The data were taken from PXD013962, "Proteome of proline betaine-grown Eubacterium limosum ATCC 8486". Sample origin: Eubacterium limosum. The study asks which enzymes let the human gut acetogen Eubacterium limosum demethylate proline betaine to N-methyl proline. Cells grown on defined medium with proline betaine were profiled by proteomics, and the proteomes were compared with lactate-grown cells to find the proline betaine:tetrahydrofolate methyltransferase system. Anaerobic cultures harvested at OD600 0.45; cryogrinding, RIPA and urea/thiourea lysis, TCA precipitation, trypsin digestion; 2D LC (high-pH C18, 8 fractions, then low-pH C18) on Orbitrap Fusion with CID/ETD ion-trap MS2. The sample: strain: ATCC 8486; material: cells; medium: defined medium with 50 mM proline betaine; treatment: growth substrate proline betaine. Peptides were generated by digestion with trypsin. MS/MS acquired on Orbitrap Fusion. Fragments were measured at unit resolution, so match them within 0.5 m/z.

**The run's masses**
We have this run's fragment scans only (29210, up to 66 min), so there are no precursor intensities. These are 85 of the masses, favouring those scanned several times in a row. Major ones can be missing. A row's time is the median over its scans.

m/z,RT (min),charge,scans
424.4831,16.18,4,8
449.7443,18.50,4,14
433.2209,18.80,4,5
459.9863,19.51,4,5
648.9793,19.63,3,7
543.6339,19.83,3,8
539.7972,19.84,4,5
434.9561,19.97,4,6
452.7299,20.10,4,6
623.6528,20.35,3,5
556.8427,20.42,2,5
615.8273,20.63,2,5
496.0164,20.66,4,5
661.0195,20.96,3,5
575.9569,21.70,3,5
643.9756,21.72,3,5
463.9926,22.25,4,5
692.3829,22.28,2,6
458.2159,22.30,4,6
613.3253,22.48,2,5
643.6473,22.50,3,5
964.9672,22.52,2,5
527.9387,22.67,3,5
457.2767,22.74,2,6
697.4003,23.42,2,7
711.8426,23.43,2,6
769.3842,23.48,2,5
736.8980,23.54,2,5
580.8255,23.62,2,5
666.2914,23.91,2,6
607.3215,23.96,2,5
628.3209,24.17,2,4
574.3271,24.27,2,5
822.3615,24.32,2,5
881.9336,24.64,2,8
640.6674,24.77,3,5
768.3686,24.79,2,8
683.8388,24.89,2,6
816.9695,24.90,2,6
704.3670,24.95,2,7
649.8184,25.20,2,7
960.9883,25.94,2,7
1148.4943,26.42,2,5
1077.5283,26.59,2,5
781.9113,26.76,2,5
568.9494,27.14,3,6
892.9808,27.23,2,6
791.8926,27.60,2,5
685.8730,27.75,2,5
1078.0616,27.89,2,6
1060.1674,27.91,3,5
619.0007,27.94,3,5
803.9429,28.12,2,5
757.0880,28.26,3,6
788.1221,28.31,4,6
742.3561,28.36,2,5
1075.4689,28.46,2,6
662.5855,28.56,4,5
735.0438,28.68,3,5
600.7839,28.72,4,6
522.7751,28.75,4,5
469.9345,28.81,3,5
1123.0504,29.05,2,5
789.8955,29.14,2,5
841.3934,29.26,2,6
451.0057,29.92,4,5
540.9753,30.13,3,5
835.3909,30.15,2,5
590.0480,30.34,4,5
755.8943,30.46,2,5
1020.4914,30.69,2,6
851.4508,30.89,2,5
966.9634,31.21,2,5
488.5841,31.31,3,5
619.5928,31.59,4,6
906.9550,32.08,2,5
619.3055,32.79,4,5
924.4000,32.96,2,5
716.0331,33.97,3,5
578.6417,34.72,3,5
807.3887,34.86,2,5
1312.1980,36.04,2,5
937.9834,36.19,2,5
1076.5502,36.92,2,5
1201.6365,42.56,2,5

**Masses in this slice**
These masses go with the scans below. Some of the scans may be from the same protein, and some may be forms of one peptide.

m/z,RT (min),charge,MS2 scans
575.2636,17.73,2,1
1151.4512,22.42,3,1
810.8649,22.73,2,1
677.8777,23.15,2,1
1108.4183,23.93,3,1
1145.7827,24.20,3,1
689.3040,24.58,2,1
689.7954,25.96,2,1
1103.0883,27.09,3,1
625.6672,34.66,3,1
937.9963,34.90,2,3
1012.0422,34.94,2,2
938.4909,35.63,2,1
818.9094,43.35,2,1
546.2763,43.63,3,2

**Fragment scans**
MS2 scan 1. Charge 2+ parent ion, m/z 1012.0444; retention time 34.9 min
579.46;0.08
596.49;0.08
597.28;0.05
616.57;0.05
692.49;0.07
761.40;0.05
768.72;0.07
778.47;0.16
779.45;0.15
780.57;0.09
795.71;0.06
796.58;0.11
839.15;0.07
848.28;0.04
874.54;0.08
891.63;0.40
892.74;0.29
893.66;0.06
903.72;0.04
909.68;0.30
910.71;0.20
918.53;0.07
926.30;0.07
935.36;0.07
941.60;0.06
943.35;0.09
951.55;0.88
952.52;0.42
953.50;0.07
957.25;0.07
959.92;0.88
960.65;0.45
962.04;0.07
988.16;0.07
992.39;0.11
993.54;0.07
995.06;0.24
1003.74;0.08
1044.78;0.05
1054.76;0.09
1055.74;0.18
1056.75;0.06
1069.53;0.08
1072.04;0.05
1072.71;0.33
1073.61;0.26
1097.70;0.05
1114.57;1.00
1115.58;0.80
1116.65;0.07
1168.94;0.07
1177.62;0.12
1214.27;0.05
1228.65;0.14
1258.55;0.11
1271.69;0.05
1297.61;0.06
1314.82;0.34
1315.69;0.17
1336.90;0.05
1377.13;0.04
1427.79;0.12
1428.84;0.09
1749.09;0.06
Fragment assignments:
- b6-NH3, 579.46
- b6, 596.49
- b7-NH3, 692.49
- a8, 768.72
- b8-H2O, 778.47
- b8, 796.58
- b9-H2O, 891.63
- b9-H2O M+1, 892.74
- b9, 909.68
- b9 M+1, 910.71
- y8, 951.55
- y8 M+1, 952.52
- a10, 1044.78
- b10-H2O, 1054.76
- b10-NH3, 1055.74
- b10-NH3 M+1, 1056.75
- b10, 1072.71
- b10 M+1, 1073.61
- y9, 1114.57
- y9 M+1, 1115.58
- y11-NH3, 1297.61
- y11, 1314.82
- y11 M+1, 1315.69
- y12, 1427.79
- y12 M+1, 1428.84
Plausible peptides:
1. LLNAAILSLYPNTEAYEK (90%)
From: HTH araC/xylS-type domain-containing protein (B2M23_08080, A0AAC9W2A3)

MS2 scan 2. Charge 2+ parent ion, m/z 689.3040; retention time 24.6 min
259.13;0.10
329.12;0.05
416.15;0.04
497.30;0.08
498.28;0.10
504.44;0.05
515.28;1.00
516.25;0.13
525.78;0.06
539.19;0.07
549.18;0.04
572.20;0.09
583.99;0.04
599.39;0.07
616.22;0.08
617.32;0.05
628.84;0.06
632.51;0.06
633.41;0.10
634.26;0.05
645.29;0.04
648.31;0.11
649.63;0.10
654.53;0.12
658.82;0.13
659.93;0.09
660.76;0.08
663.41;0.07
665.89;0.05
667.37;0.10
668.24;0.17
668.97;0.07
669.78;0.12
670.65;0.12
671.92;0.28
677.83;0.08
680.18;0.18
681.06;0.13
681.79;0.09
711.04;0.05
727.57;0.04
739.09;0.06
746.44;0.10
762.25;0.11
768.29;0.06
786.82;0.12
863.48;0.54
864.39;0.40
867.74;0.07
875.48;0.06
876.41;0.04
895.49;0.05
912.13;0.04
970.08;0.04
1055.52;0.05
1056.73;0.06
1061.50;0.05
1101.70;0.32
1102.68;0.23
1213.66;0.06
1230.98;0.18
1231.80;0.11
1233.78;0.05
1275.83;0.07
Fragment assignments:
- y2-H2O, 259.13
- b4, 416.15
- b5-H2O, 497.30
- b5-NH3, 498.28
- y4, 504.44
- b5, 515.28
- b5 M+1, 516.25
- b6-NH3, 599.39
- y5, 633.41
- y5 M+1, 634.26
- precursor-H2O 2+, 680.18
- b7-H2O, 727.57
- y6, 762.25
- y7, 863.48
- b10, 1101.70
- b10 M+1, 1102.68
- b11-NH3, 1213.66
Plausible peptides:
1. NTEAVTEENIEE (99%)
From: Uncharacterized protein (B2M23_07320, A0AAC9QTN0)

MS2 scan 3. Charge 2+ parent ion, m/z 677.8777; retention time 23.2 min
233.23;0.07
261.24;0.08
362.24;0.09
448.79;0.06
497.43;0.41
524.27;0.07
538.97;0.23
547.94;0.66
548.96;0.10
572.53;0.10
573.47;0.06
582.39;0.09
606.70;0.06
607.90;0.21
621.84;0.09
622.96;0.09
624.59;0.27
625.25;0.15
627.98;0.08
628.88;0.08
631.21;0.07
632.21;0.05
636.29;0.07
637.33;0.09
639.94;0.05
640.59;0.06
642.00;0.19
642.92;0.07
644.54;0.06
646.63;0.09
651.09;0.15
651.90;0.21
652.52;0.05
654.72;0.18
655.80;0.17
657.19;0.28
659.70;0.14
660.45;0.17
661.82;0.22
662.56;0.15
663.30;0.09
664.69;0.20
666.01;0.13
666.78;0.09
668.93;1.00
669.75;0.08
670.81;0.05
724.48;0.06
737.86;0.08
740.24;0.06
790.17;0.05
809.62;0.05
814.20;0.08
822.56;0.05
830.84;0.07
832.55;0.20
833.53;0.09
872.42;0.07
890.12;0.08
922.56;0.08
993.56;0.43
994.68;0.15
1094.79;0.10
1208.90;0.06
Fragment assignments:
- a2, 233.23
- b2, 261.24
- b3, 362.24
- y8 2+, 448.79
- y9 2+, 497.43
- y10-H2O 2+, 538.97
- y10 2+, 547.94
- y5, 582.39
- b6-NH3, 657.19
- precursor-H2O 2+, 668.93
- y7, 809.62
- y9, 993.56
- y9 M+1, 994.68
- y10, 1094.79
Plausible peptides:
1. IFTPSQVNHLAK (80%)
From: HTH araC/xylS-type domain-containing protein (B2M23_08080, A0AAC9W2A3), if the peptide is right

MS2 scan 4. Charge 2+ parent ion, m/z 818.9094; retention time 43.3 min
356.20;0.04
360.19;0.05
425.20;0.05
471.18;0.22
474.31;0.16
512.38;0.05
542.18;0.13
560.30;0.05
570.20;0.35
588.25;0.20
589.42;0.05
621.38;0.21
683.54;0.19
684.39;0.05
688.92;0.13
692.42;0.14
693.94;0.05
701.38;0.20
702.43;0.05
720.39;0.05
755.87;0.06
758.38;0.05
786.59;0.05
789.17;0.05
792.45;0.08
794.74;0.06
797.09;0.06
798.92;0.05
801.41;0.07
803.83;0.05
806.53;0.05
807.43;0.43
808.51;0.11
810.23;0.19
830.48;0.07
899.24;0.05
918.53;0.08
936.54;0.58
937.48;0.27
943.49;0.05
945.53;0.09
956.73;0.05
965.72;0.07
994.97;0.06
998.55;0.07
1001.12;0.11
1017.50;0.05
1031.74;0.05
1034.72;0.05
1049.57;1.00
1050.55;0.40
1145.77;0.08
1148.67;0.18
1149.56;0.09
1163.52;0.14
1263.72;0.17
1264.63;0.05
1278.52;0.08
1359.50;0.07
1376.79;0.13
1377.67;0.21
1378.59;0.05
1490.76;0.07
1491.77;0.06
Fragment assignments:
- b3-H2O, 356.20
- b4-H2O, 471.18
- y4, 474.31
- a5, 560.30
- b5-H2O, 570.20
- b5, 588.25
- b5 M+1, 589.42
- y5, 621.38
- y12 2+, 688.92
- y6, 692.42
- b6, 701.38
- b6 M+1, 702.43
- y7, 807.43
- y7 M+1, 808.51
- precursor-H2O 2+, 810.23
- b7, 830.48
- y8-H2O, 918.53
- y8, 936.54
- y8 M+1, 937.48
- b8, 945.53
- b9-H2O, 998.55
- y9, 1049.57
- y9 M+1, 1050.55
- y10, 1148.67
- y10 M+1, 1149.56
- b10, 1163.52
- y11, 1263.72
- y11 M+1, 1264.63
- b11, 1278.52
- y12, 1376.79
- b12, 1377.67
- b12 M+1, 1378.59
Plausible peptides:
1. EMLDVLEDAFDVLK (99%)
From: Uncharacterized protein (B2M23_07320, A0AAC9QTN0)

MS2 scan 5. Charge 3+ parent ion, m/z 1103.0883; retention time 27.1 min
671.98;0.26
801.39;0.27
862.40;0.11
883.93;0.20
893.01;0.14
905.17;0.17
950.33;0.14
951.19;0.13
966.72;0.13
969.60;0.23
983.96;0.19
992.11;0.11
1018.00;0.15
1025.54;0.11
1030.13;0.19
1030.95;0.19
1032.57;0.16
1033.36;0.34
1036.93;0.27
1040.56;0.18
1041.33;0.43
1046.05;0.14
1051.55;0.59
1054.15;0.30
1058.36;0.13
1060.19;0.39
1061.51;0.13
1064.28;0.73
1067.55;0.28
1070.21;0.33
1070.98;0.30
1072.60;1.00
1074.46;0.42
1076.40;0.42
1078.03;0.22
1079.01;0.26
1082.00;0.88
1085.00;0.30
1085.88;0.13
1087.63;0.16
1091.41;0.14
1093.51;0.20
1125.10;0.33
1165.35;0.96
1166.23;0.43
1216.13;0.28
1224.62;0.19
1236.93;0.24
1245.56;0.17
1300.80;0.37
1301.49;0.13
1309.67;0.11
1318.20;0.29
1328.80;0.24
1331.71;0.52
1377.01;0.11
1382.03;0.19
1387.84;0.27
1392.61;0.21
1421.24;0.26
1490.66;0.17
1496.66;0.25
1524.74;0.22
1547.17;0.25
Fragment assignments:
- y12 2+, 671.98
- y8, 862.40
- y16 2+, 893.01
- y17 2+, 950.33
- b9-H2O, 1058.36
- y28 3+, 1060.19
- b9, 1076.40
- y21 2+, 1165.35
- y23 2+, 1309.67
- b27 2+, 1524.74
Plausible peptides:
1. ESSEEQEC(cam)PC(cam)GDDEPESHIDDSDMPDGLK (90%)
From: Uncharacterized protein (B2M23_07320, A0AAC9QTN0)

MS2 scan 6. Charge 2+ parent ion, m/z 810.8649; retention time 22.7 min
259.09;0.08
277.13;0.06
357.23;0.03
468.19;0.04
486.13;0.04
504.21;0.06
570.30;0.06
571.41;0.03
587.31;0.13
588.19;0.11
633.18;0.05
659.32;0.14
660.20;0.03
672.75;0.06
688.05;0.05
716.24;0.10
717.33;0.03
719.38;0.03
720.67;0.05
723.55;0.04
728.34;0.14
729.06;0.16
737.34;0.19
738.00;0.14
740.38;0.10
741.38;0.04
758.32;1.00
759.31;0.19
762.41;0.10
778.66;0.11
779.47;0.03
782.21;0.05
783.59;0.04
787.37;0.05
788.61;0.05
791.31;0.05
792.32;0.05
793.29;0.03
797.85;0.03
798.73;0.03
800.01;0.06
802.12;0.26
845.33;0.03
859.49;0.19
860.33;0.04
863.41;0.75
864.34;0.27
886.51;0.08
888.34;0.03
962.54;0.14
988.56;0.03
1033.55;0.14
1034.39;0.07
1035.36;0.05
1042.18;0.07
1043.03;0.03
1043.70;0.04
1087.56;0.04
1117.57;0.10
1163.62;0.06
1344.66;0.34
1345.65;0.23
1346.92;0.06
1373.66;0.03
Against scan 2, this peptide measures about 243.12 Da heavier. The peaks in common include scan 2's y4, y5, y6 and y7. Shifted by that mass: scan 2's b4 to 659.32 (b6 here), b5 to 758.32 (b7 here), b10 to 1344.66 (b12 here).
Fragment assignments:
- y2-H2O, 259.09
- y2, 277.13
- y4, 504.21
- b5-H2O, 570.30
- y5, 633.18
- b6, 659.32
- b6 M+1, 660.20
- b13 2+, 737.34
- b7-H2O, 740.38
- b7, 758.32
- b7 M+1, 759.31
- y6, 762.41
- precursor-H2O 2+, 802.12
- y7-H2O, 845.33
- b8, 859.49
- b8 M+1, 860.33
- y7, 863.41
- y7 M+1, 864.34
- y8, 962.54
- b9, 988.56
- y9, 1033.55
- y9 M+1, 1034.39
- b10, 1117.57
- b12, 1344.66
- b12 M+1, 1345.65
Plausible peptides:
1. DKNTEAVTEENIEE (99%)
From: Uncharacterized protein (B2M23_07320, A0AAC9QTN0)

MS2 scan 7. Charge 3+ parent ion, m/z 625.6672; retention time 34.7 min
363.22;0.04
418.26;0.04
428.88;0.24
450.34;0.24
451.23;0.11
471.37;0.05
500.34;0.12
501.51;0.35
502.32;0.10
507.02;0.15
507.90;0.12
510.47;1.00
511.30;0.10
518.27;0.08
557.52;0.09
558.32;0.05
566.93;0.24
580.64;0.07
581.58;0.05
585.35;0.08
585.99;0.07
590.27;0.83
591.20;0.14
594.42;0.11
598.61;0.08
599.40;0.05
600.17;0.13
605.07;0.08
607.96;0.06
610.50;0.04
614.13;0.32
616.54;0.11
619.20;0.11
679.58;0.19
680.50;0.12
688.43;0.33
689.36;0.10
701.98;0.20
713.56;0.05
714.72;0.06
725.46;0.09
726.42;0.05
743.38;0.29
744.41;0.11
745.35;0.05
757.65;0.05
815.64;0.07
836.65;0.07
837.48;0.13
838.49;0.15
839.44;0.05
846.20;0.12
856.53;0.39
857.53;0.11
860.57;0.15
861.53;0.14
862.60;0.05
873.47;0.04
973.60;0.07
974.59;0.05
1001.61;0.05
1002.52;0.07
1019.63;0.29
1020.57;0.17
Fragment assignments:
- y7 2+, 418.26
- b9 2+, 428.88
- b5, 500.34
- y9-H2O 2+, 501.51
- y9 2+, 510.47
- y4, 518.27
- y10 2+, 566.93
- b12-H2O 2+, 585.35
- b12 2+, 594.42
- b13-H2O 2+, 614.13
- y11 2+, 616.54
- b14 2+ or y13-H2O 2+, 679.58
- y6, 688.43
- y6 M+1, 689.36
- b8-H2O, 725.46
- b8-H2O M+1, 726.42
- b8, 743.38
- b8 M+1, 744.41
- b9-H2O, 838.49
- b9-H2O M+1, 839.44
- y16 2+, 846.20
- b9, 856.53
- b9 M+1, 857.53
- y9-H2O, 1001.61
- y9-NH3, 1002.52
- y9, 1019.63
- y9 M+1, 1020.57
Plausible peptides:
1. LADSLGSVLPSFGLNEQK (99%)
From: Uncharacterized protein (B2M23_07320, A0AAC9QTN0)

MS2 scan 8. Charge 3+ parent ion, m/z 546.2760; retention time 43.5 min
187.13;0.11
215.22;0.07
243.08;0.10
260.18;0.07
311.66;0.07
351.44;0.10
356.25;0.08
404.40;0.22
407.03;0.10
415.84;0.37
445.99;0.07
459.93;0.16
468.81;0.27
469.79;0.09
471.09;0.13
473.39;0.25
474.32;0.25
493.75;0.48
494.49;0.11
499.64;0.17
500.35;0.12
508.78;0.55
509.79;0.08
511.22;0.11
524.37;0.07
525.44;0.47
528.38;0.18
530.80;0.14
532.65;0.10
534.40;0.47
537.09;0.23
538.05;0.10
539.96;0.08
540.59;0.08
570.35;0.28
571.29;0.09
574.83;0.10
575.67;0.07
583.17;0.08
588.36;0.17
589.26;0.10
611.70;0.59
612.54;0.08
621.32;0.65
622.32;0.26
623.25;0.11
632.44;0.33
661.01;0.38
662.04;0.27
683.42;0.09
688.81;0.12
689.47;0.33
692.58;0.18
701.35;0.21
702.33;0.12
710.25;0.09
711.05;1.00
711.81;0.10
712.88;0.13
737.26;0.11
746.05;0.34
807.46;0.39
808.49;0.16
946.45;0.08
Same neutral mass as scan 4, at another charge and at about the same time. Recurring here: scan 4's b5, b6, y4, y5, y6, y7 and y12 2+.
Fragment assignments:
- b2-H2O or y2-NH3, 243.08
- y2, 260.18
- b3-H2O, 356.25
- y7 2+, 404.40
- b7 2+, 415.84
- y8 2+, 468.81
- b8 2+, 473.39
- y4, 474.32
- b9 2+, 508.78
- y9 2+, 525.44
- precursor-H2O 3+, 540.59
- b5-H2O, 570.35
- b5-H2O M+1, 571.29
- y10 2+, 574.83
- b5, 588.36
- y5, 621.32
- y5 M+1, 622.32
- y11 2+, 632.44
- b6-H2O, 683.42
- y12 2+, 688.81
- y6, 692.58
- b6, 701.35
- b6 M+1, 702.33
- b13 2+, 746.05
- y7, 807.46
- y7 M+1, 808.49
Plausible peptides:
1. EMLDVLEDAFDVLK (99%)
From: Uncharacterized protein (B2M23_07320, A0AAC9QTN0)

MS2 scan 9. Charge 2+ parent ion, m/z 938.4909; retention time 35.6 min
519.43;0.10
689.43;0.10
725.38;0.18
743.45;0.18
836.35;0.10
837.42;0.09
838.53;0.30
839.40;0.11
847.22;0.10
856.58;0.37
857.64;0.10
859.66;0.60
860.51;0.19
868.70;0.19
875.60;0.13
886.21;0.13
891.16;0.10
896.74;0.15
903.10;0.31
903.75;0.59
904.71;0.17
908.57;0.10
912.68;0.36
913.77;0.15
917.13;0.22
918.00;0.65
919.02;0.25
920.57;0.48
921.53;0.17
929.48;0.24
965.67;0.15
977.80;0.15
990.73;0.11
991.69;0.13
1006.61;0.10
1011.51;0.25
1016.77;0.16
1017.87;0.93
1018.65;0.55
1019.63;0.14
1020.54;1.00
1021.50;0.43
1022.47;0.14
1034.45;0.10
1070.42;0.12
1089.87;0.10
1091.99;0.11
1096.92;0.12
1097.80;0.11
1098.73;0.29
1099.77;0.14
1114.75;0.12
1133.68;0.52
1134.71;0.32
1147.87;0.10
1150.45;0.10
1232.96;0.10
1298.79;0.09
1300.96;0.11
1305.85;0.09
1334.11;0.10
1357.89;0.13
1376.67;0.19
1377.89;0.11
Fragment assignments:
- y4, 519.43
- y6, 689.43
- b8-H2O, 725.38
- b8, 743.45
- y7, 836.35
- b9-H2O, 838.53
- b9-H2O M+1, 839.40
- b9, 856.58
- b9 M+1, 857.64
- precursor-H2O 2+, 929.48
- y9, 1020.54
- y9 M+1, 1021.50
- y10, 1133.68
- y10 M+1, 1134.71
- b14, 1357.89
- y13, 1376.67
Plausible peptides:
1. LADSLGSVLPSFGLN(deam)EQK (60%)
2. LADSLGSVLPSFGLNEQ(deam)K (20%)
From: Uncharacterized protein (B2M23_07320, A0AAC9QTN0)

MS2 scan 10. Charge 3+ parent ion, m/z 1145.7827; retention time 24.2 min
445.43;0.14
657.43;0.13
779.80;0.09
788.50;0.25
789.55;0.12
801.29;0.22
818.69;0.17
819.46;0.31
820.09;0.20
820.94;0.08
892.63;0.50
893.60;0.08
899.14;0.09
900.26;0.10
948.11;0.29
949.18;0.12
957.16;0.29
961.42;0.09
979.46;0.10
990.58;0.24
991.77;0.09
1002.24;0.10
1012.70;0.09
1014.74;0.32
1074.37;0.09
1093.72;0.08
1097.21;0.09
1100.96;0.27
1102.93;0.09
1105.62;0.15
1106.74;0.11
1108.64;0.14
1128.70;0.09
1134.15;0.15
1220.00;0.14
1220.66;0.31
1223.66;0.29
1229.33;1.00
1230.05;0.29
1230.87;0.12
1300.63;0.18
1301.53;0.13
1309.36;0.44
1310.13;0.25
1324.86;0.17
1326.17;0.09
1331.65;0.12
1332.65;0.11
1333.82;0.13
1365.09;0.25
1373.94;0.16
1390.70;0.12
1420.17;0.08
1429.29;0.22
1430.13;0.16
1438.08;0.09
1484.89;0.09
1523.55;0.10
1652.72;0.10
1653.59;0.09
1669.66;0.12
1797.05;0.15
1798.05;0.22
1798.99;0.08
Compared with scan 5, this peptide measures about 128.08 Da heavier. Moved by the same mass, divided by the ion's charge: that scan's y8 to 990.58 (y9 here), y16 2+ to 957.16 (y17 2+ here), y17 2+ to 1014.74 (y18 2+ here), y21 2+ to 1229.33 (y22 2+ here), y23 2+ to 1373.94 (y24 2+ here).
Fragment assignments:
- y4, 445.43
- y6, 657.43
- y7, 788.50
- y7 M+1, 789.55
- b7-H2O, 801.29
- b7, 819.46
- y22 3+, 820.09
- y16 2+, 892.63
- y17-H2O 2+, 948.11
- y17 2+, 957.16
- b8-H2O, 961.42
- b8, 979.46
- y9, 990.58
- y9 M+1, 991.77
- y18 2+, 1014.74
- y20 2+, 1100.96
- y29 3+, 1102.93
- y10, 1105.62
- y10 M+1, 1106.74
- b19 2+, 1108.64
- y11, 1220.66
- b21 2+, 1223.66
- y22 2+, 1229.33
- y23 2+, 1309.36
- b23 2+, 1324.86
- y12, 1333.82
- y24 2+, 1373.94
- b13, 1523.55
- b14, 1652.72
- b14 M+1, 1653.59
Plausible peptides:
1. ESSEEQEC(cam)PC(cam)GDDEPESHIDDSDMPDGLKK (99%)
From: Uncharacterized protein (B2M23_07320, A0AAC9QTN0)

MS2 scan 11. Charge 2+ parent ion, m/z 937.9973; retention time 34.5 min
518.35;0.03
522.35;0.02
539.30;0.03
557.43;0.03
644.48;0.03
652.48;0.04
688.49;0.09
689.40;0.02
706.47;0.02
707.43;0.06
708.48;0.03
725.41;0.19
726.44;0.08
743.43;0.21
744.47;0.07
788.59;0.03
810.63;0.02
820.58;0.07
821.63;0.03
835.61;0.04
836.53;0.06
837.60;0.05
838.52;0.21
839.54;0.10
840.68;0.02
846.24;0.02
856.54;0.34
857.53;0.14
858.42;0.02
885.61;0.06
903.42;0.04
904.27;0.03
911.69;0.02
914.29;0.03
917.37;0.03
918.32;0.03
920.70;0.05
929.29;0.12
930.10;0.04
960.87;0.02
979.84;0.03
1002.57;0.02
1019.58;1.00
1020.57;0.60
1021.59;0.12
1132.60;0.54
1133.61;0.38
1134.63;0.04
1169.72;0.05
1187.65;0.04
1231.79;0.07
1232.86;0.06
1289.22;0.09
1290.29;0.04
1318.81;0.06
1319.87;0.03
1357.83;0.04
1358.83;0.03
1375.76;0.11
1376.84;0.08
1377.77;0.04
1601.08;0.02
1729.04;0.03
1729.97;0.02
The same neutral mass as scan 7, in a different charge state and at about the same time. The peaks in common include that scan's b8, b9, y4, y6 and y9.
Fragment assignments:
- y4, 518.35
- b6-H2O, 539.30
- b6, 557.43
- b7, 644.48
- y6, 688.49
- y6 M+1, 689.40
- b8-H2O, 725.41
- b8-H2O M+1, 726.44
- b8, 743.43
- b8 M+1, 744.47
- y15 2+, 788.59
- y7, 835.61
- b9-H2O, 838.52
- b9-H2O M+1, 839.54
- b9, 856.54
- b9 M+1, 857.53
- precursor-H2O 2+, 929.29
- y9-NH3, 1002.57
- y9, 1019.58
- y9 M+1, 1020.57
- y10, 1132.60
- y10 M+1, 1133.61
- b12-H2O, 1169.72
- b12, 1187.65
- y11, 1231.79
- y11 M+1, 1232.86
- y12, 1318.81
- y12 M+1, 1319.87
- y13, 1375.76
- y13 M+1, 1376.84
- b17, 1729.04
- b17 M+1, 1729.97
Plausible peptides:
1. LADSLGSVLPSFGLNEQK (99%)
From: Uncharacterized protein (B2M23_07320, A0AAC9QTN0)

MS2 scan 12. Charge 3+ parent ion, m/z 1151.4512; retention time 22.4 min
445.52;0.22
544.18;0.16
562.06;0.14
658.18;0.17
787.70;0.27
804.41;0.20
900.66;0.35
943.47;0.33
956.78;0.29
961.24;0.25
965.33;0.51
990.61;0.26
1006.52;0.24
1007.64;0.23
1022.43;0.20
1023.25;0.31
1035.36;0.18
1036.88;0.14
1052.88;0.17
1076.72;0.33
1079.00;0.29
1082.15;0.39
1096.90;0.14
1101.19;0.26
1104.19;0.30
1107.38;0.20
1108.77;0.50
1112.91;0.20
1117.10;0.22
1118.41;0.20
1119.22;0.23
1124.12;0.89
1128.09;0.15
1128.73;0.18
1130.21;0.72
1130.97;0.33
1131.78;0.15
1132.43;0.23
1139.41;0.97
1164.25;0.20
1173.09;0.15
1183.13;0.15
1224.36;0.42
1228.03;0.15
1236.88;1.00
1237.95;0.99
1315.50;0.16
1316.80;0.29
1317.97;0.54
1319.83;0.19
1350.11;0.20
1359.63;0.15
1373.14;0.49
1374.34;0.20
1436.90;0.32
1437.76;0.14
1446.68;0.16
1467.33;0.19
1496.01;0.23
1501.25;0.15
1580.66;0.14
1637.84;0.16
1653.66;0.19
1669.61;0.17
Fragment assignments:
- y4, 445.52
- y7-NH3 or y14 2+, 787.70
- y16 2+, 900.66
- y17 2+, 965.33
- y9, 1006.52
- b9, 1076.72
- y20 2+ or b19 2+, 1108.77
- y11, 1236.88
- y12, 1350.11
- b25 2+, 1446.68
Plausible peptides:
1. ESSEEQEC(cam)PC(cam)GDDEPESHIDDSDM(ox)PDGLKK with an M+1 precursor (90%)
From: Uncharacterized protein (B2M23_07320, A0AAC9QTN0)

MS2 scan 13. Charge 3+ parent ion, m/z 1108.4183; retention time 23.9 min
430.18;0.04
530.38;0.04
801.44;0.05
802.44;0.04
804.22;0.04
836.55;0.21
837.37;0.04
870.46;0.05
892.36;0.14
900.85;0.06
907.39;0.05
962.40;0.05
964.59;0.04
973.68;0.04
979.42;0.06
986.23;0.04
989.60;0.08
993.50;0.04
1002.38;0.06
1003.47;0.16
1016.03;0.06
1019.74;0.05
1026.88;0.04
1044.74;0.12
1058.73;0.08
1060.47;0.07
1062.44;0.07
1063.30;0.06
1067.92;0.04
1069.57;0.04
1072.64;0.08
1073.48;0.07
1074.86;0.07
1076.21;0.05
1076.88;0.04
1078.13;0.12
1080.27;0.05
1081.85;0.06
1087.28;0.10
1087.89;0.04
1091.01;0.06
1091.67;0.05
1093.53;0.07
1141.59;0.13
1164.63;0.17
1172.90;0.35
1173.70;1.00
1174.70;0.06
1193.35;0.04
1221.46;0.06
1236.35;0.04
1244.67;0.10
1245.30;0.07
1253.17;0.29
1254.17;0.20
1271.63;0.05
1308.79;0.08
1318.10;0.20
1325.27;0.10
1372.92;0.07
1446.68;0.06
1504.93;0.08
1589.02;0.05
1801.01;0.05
Compared with scan 5, this peptide measures about 15.99 Da heavier. The peaks in common include scan 5's b9. Moved by the same mass, divided by the ion's charge: scan 5's y16 2+ to 900.85, y21 2+ to 1172.90.
Fragment assignments:
- y15 2+, 836.55
- y16-NH3 2+ or y16-H2O 2+, 892.36
- y16 2+, 900.85
- b8-NH3, 962.40
- b8, 979.42
- y9, 993.50
- y18 2+, 1016.03
- y19 2+, 1044.74
- b9, 1076.21
- y21 2+, 1172.90
- y11, 1221.46
- b10, 1236.35
- y22 2+, 1253.17
Plausible peptides:
1. ESSEEQEC(cam)PC(cam)GDDEPESHIDDSDM(ox)PDGLK (90%)
From: Uncharacterized protein (B2M23_07320, A0AAC9QTN0)

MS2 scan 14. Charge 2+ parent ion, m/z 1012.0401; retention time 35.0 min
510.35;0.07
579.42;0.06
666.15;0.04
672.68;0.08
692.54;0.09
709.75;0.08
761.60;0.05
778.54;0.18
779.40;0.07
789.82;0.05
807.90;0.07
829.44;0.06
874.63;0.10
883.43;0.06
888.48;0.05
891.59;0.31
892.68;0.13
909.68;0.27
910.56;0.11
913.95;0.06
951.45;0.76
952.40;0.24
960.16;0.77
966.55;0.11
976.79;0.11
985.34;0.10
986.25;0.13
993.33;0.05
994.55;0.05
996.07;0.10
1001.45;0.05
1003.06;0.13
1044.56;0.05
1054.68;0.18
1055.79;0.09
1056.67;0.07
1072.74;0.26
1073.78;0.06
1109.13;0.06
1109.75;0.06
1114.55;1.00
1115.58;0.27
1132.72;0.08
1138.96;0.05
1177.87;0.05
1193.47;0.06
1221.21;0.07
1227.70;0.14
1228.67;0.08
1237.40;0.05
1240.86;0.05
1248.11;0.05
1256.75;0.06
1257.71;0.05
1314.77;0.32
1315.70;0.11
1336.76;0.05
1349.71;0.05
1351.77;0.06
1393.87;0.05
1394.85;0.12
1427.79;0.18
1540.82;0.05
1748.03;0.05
Same precursor as scan 1 and at about the same time. Recurring here: scan 1's b9, b10, y8, y9, y11 and y12.
Fragment assignments:
- y4, 510.35
- b6-NH3, 579.42
- b7-NH3, 692.54
- b8-H2O, 778.54
- b8-H2O M+1, 779.40
- b9-H2O, 891.59
- b9, 909.68
- b9 M+1, 910.56
- y8, 951.45
- y8 M+1, 952.40
- precursor-H2O 2+, 1003.06
- b10-H2O, 1054.68
- b10-H2O M+1, 1055.79
- b10, 1072.74
- b10 M+1, 1073.78
- y9, 1114.55
- y9 M+1, 1115.58
- y10, 1227.70
- y10 M+1, 1228.67
- y11, 1314.77
- y11 M+1, 1315.70
- y12, 1427.79
- y13, 1540.82
- b16, 1748.03
Plausible peptides:
1. LLNAAILSLYPNTEAYEK (90%)
From: HTH araC/xylS-type domain-containing protein (B2M23_08080, A0AAC9W2A3)

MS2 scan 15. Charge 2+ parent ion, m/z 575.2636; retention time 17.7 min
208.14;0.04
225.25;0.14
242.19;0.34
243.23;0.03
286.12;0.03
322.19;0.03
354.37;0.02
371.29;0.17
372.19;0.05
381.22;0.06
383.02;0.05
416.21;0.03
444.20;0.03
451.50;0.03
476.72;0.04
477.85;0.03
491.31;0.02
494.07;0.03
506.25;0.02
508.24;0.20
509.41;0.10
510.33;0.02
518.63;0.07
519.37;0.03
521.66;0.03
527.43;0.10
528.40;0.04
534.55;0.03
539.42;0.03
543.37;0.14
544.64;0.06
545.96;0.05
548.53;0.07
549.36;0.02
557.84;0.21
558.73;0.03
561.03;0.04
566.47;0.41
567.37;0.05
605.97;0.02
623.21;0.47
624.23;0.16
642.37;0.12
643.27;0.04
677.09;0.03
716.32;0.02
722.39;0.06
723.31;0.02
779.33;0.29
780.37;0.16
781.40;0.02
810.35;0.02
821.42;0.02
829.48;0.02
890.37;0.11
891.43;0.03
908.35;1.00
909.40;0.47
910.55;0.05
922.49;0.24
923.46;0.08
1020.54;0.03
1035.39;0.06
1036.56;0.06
Fragment assignments:
- b2-NH3, 225.25
- b2, 242.19
- y2, 322.19
- b3, 371.29
- b3 M+1, 372.19
- y4-NH3, 491.31
- y4, 508.24
- b5, 527.43
- b5 M+1, 528.40
- precursor-H2O 2+, 566.47
- y5, 623.21
- y5 M+1, 624.23
- b6, 642.37
- b6 M+1, 643.27
- y6, 722.39
- y6 M+1, 723.31
- y7, 779.33
- y7 M+1, 780.37
- b8-H2O, 810.35
- y8-H2O, 890.37
- y8, 908.35
- y8 M+1, 909.40
- y9, 1036.56
Plausible peptides:
1. LQEGVDGEM(ox)R (99%)
From: Uncharacterized protein (B2M23_07320, A0AAC9QTN0)

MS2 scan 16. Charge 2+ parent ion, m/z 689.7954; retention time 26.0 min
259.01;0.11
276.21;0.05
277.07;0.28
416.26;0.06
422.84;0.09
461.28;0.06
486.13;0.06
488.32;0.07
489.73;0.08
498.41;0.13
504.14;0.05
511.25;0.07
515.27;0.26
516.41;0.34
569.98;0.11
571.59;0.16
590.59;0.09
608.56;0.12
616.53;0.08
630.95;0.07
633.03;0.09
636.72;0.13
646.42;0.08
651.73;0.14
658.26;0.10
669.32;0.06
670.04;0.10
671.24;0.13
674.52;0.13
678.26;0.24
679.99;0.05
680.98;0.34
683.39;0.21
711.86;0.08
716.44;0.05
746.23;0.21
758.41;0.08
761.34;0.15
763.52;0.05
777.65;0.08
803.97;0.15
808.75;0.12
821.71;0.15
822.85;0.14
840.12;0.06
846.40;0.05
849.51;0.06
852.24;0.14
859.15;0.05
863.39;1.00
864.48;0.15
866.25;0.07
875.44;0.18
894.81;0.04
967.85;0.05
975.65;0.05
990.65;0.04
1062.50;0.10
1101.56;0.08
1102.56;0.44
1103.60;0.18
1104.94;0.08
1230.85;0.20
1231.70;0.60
Fragment assignments: no assignments
Plausible peptides: unidentified

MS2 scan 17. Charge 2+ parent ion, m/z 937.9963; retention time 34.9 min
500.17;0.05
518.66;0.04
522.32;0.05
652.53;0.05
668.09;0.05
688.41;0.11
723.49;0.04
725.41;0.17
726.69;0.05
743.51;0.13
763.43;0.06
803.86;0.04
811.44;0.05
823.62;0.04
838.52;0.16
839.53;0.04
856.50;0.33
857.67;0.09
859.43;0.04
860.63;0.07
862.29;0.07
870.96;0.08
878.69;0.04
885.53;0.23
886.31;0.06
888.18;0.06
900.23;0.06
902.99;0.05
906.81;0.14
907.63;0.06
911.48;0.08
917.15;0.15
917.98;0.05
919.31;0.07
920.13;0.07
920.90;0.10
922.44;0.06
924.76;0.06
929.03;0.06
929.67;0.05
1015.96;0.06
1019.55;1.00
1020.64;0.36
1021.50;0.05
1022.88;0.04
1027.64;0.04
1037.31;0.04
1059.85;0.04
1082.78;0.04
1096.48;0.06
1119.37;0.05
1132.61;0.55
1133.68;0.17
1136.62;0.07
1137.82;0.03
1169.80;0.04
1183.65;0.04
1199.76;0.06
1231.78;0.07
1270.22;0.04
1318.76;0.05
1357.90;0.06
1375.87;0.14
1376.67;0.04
The same neutral mass as scan 7, at another charge and at about the same time. The peaks in common include that scan's b8, b9, y6 and y9.
Fragment assignments:
- y6, 688.41
- b8-H2O, 725.41
- b8, 743.51
- b9-H2O, 838.52
- b9-H2O M+1, 839.53
- b9, 856.50
- b9 M+1, 857.67
- y8, 922.44
- precursor-H2O 2+, 929.03
- y9, 1019.55
- y9 M+1, 1020.64
- y10, 1132.61
- y10 M+1, 1133.68
- y11, 1231.78
- y12, 1318.76
- y13, 1375.87
Plausible peptides:
1. LADSLGSVLPSFGLNEQK (90%)
From: Uncharacterized protein (B2M23_07320, A0AAC9QTN0)

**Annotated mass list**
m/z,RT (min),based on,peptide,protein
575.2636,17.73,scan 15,LQEGVDGEM(ox)R,Uncharacterized protein (A0AAC9QTN0)
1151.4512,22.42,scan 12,ESSEEQEC(cam)PC(cam)GDDEPESHIDDSDM(ox)PDGLKK with an M+1 precursor,Uncharacterized protein (A0AAC9QTN0)
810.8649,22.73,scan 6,DKNTEAVTEENIEE,Uncharacterized protein (A0AAC9QTN0)
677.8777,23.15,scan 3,IFTPSQVNHLAK (uncertain),"HTH araC/xylS-type domain-containing protein (A0AAC9W2A3), if the peptide is right"
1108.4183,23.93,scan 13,ESSEEQEC(cam)PC(cam)GDDEPESHIDDSDM(ox)PDGLK,Uncharacterized protein (A0AAC9QTN0)
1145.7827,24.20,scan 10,ESSEEQEC(cam)PC(cam)GDDEPESHIDDSDMPDGLKK,Uncharacterized protein (A0AAC9QTN0)
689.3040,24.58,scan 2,NTEAVTEENIEE,Uncharacterized protein (A0AAC9QTN0)
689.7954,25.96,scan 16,unlabelled,-
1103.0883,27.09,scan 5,ESSEEQEC(cam)PC(cam)GDDEPESHIDDSDMPDGLK,Uncharacterized protein (A0AAC9QTN0)
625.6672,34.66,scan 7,LADSLGSVLPSFGLNEQK,Uncharacterized protein (A0AAC9QTN0)
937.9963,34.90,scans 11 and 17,LADSLGSVLPSFGLNEQK,Uncharacterized protein (A0AAC9QTN0)
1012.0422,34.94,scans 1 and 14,LLNAAILSLYPNTEAYEK,HTH araC/xylS-type domain-containing protein (A0AAC9W2A3)
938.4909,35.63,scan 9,LADSLGSVLPSFGLN(deam)EQK (site uncertain),Uncharacterized protein (A0AAC9QTN0)
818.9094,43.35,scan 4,EMLDVLEDAFDVLK,Uncharacterized protein (A0AAC9QTN0)
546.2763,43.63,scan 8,EMLDVLEDAFDVLK,Uncharacterized protein (A0AAC9QTN0)

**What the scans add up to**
- Scans 2, 4, 5, 6, 7, 8, 9, 10, 11, 12, 13, 15 and 17: 7 peptides of Uncharacterized protein (B2M23_07320, A0AAC9QTN0). These scans cover residues 50-59, 68-97, 111-124 and 157-188 of its 188 residues.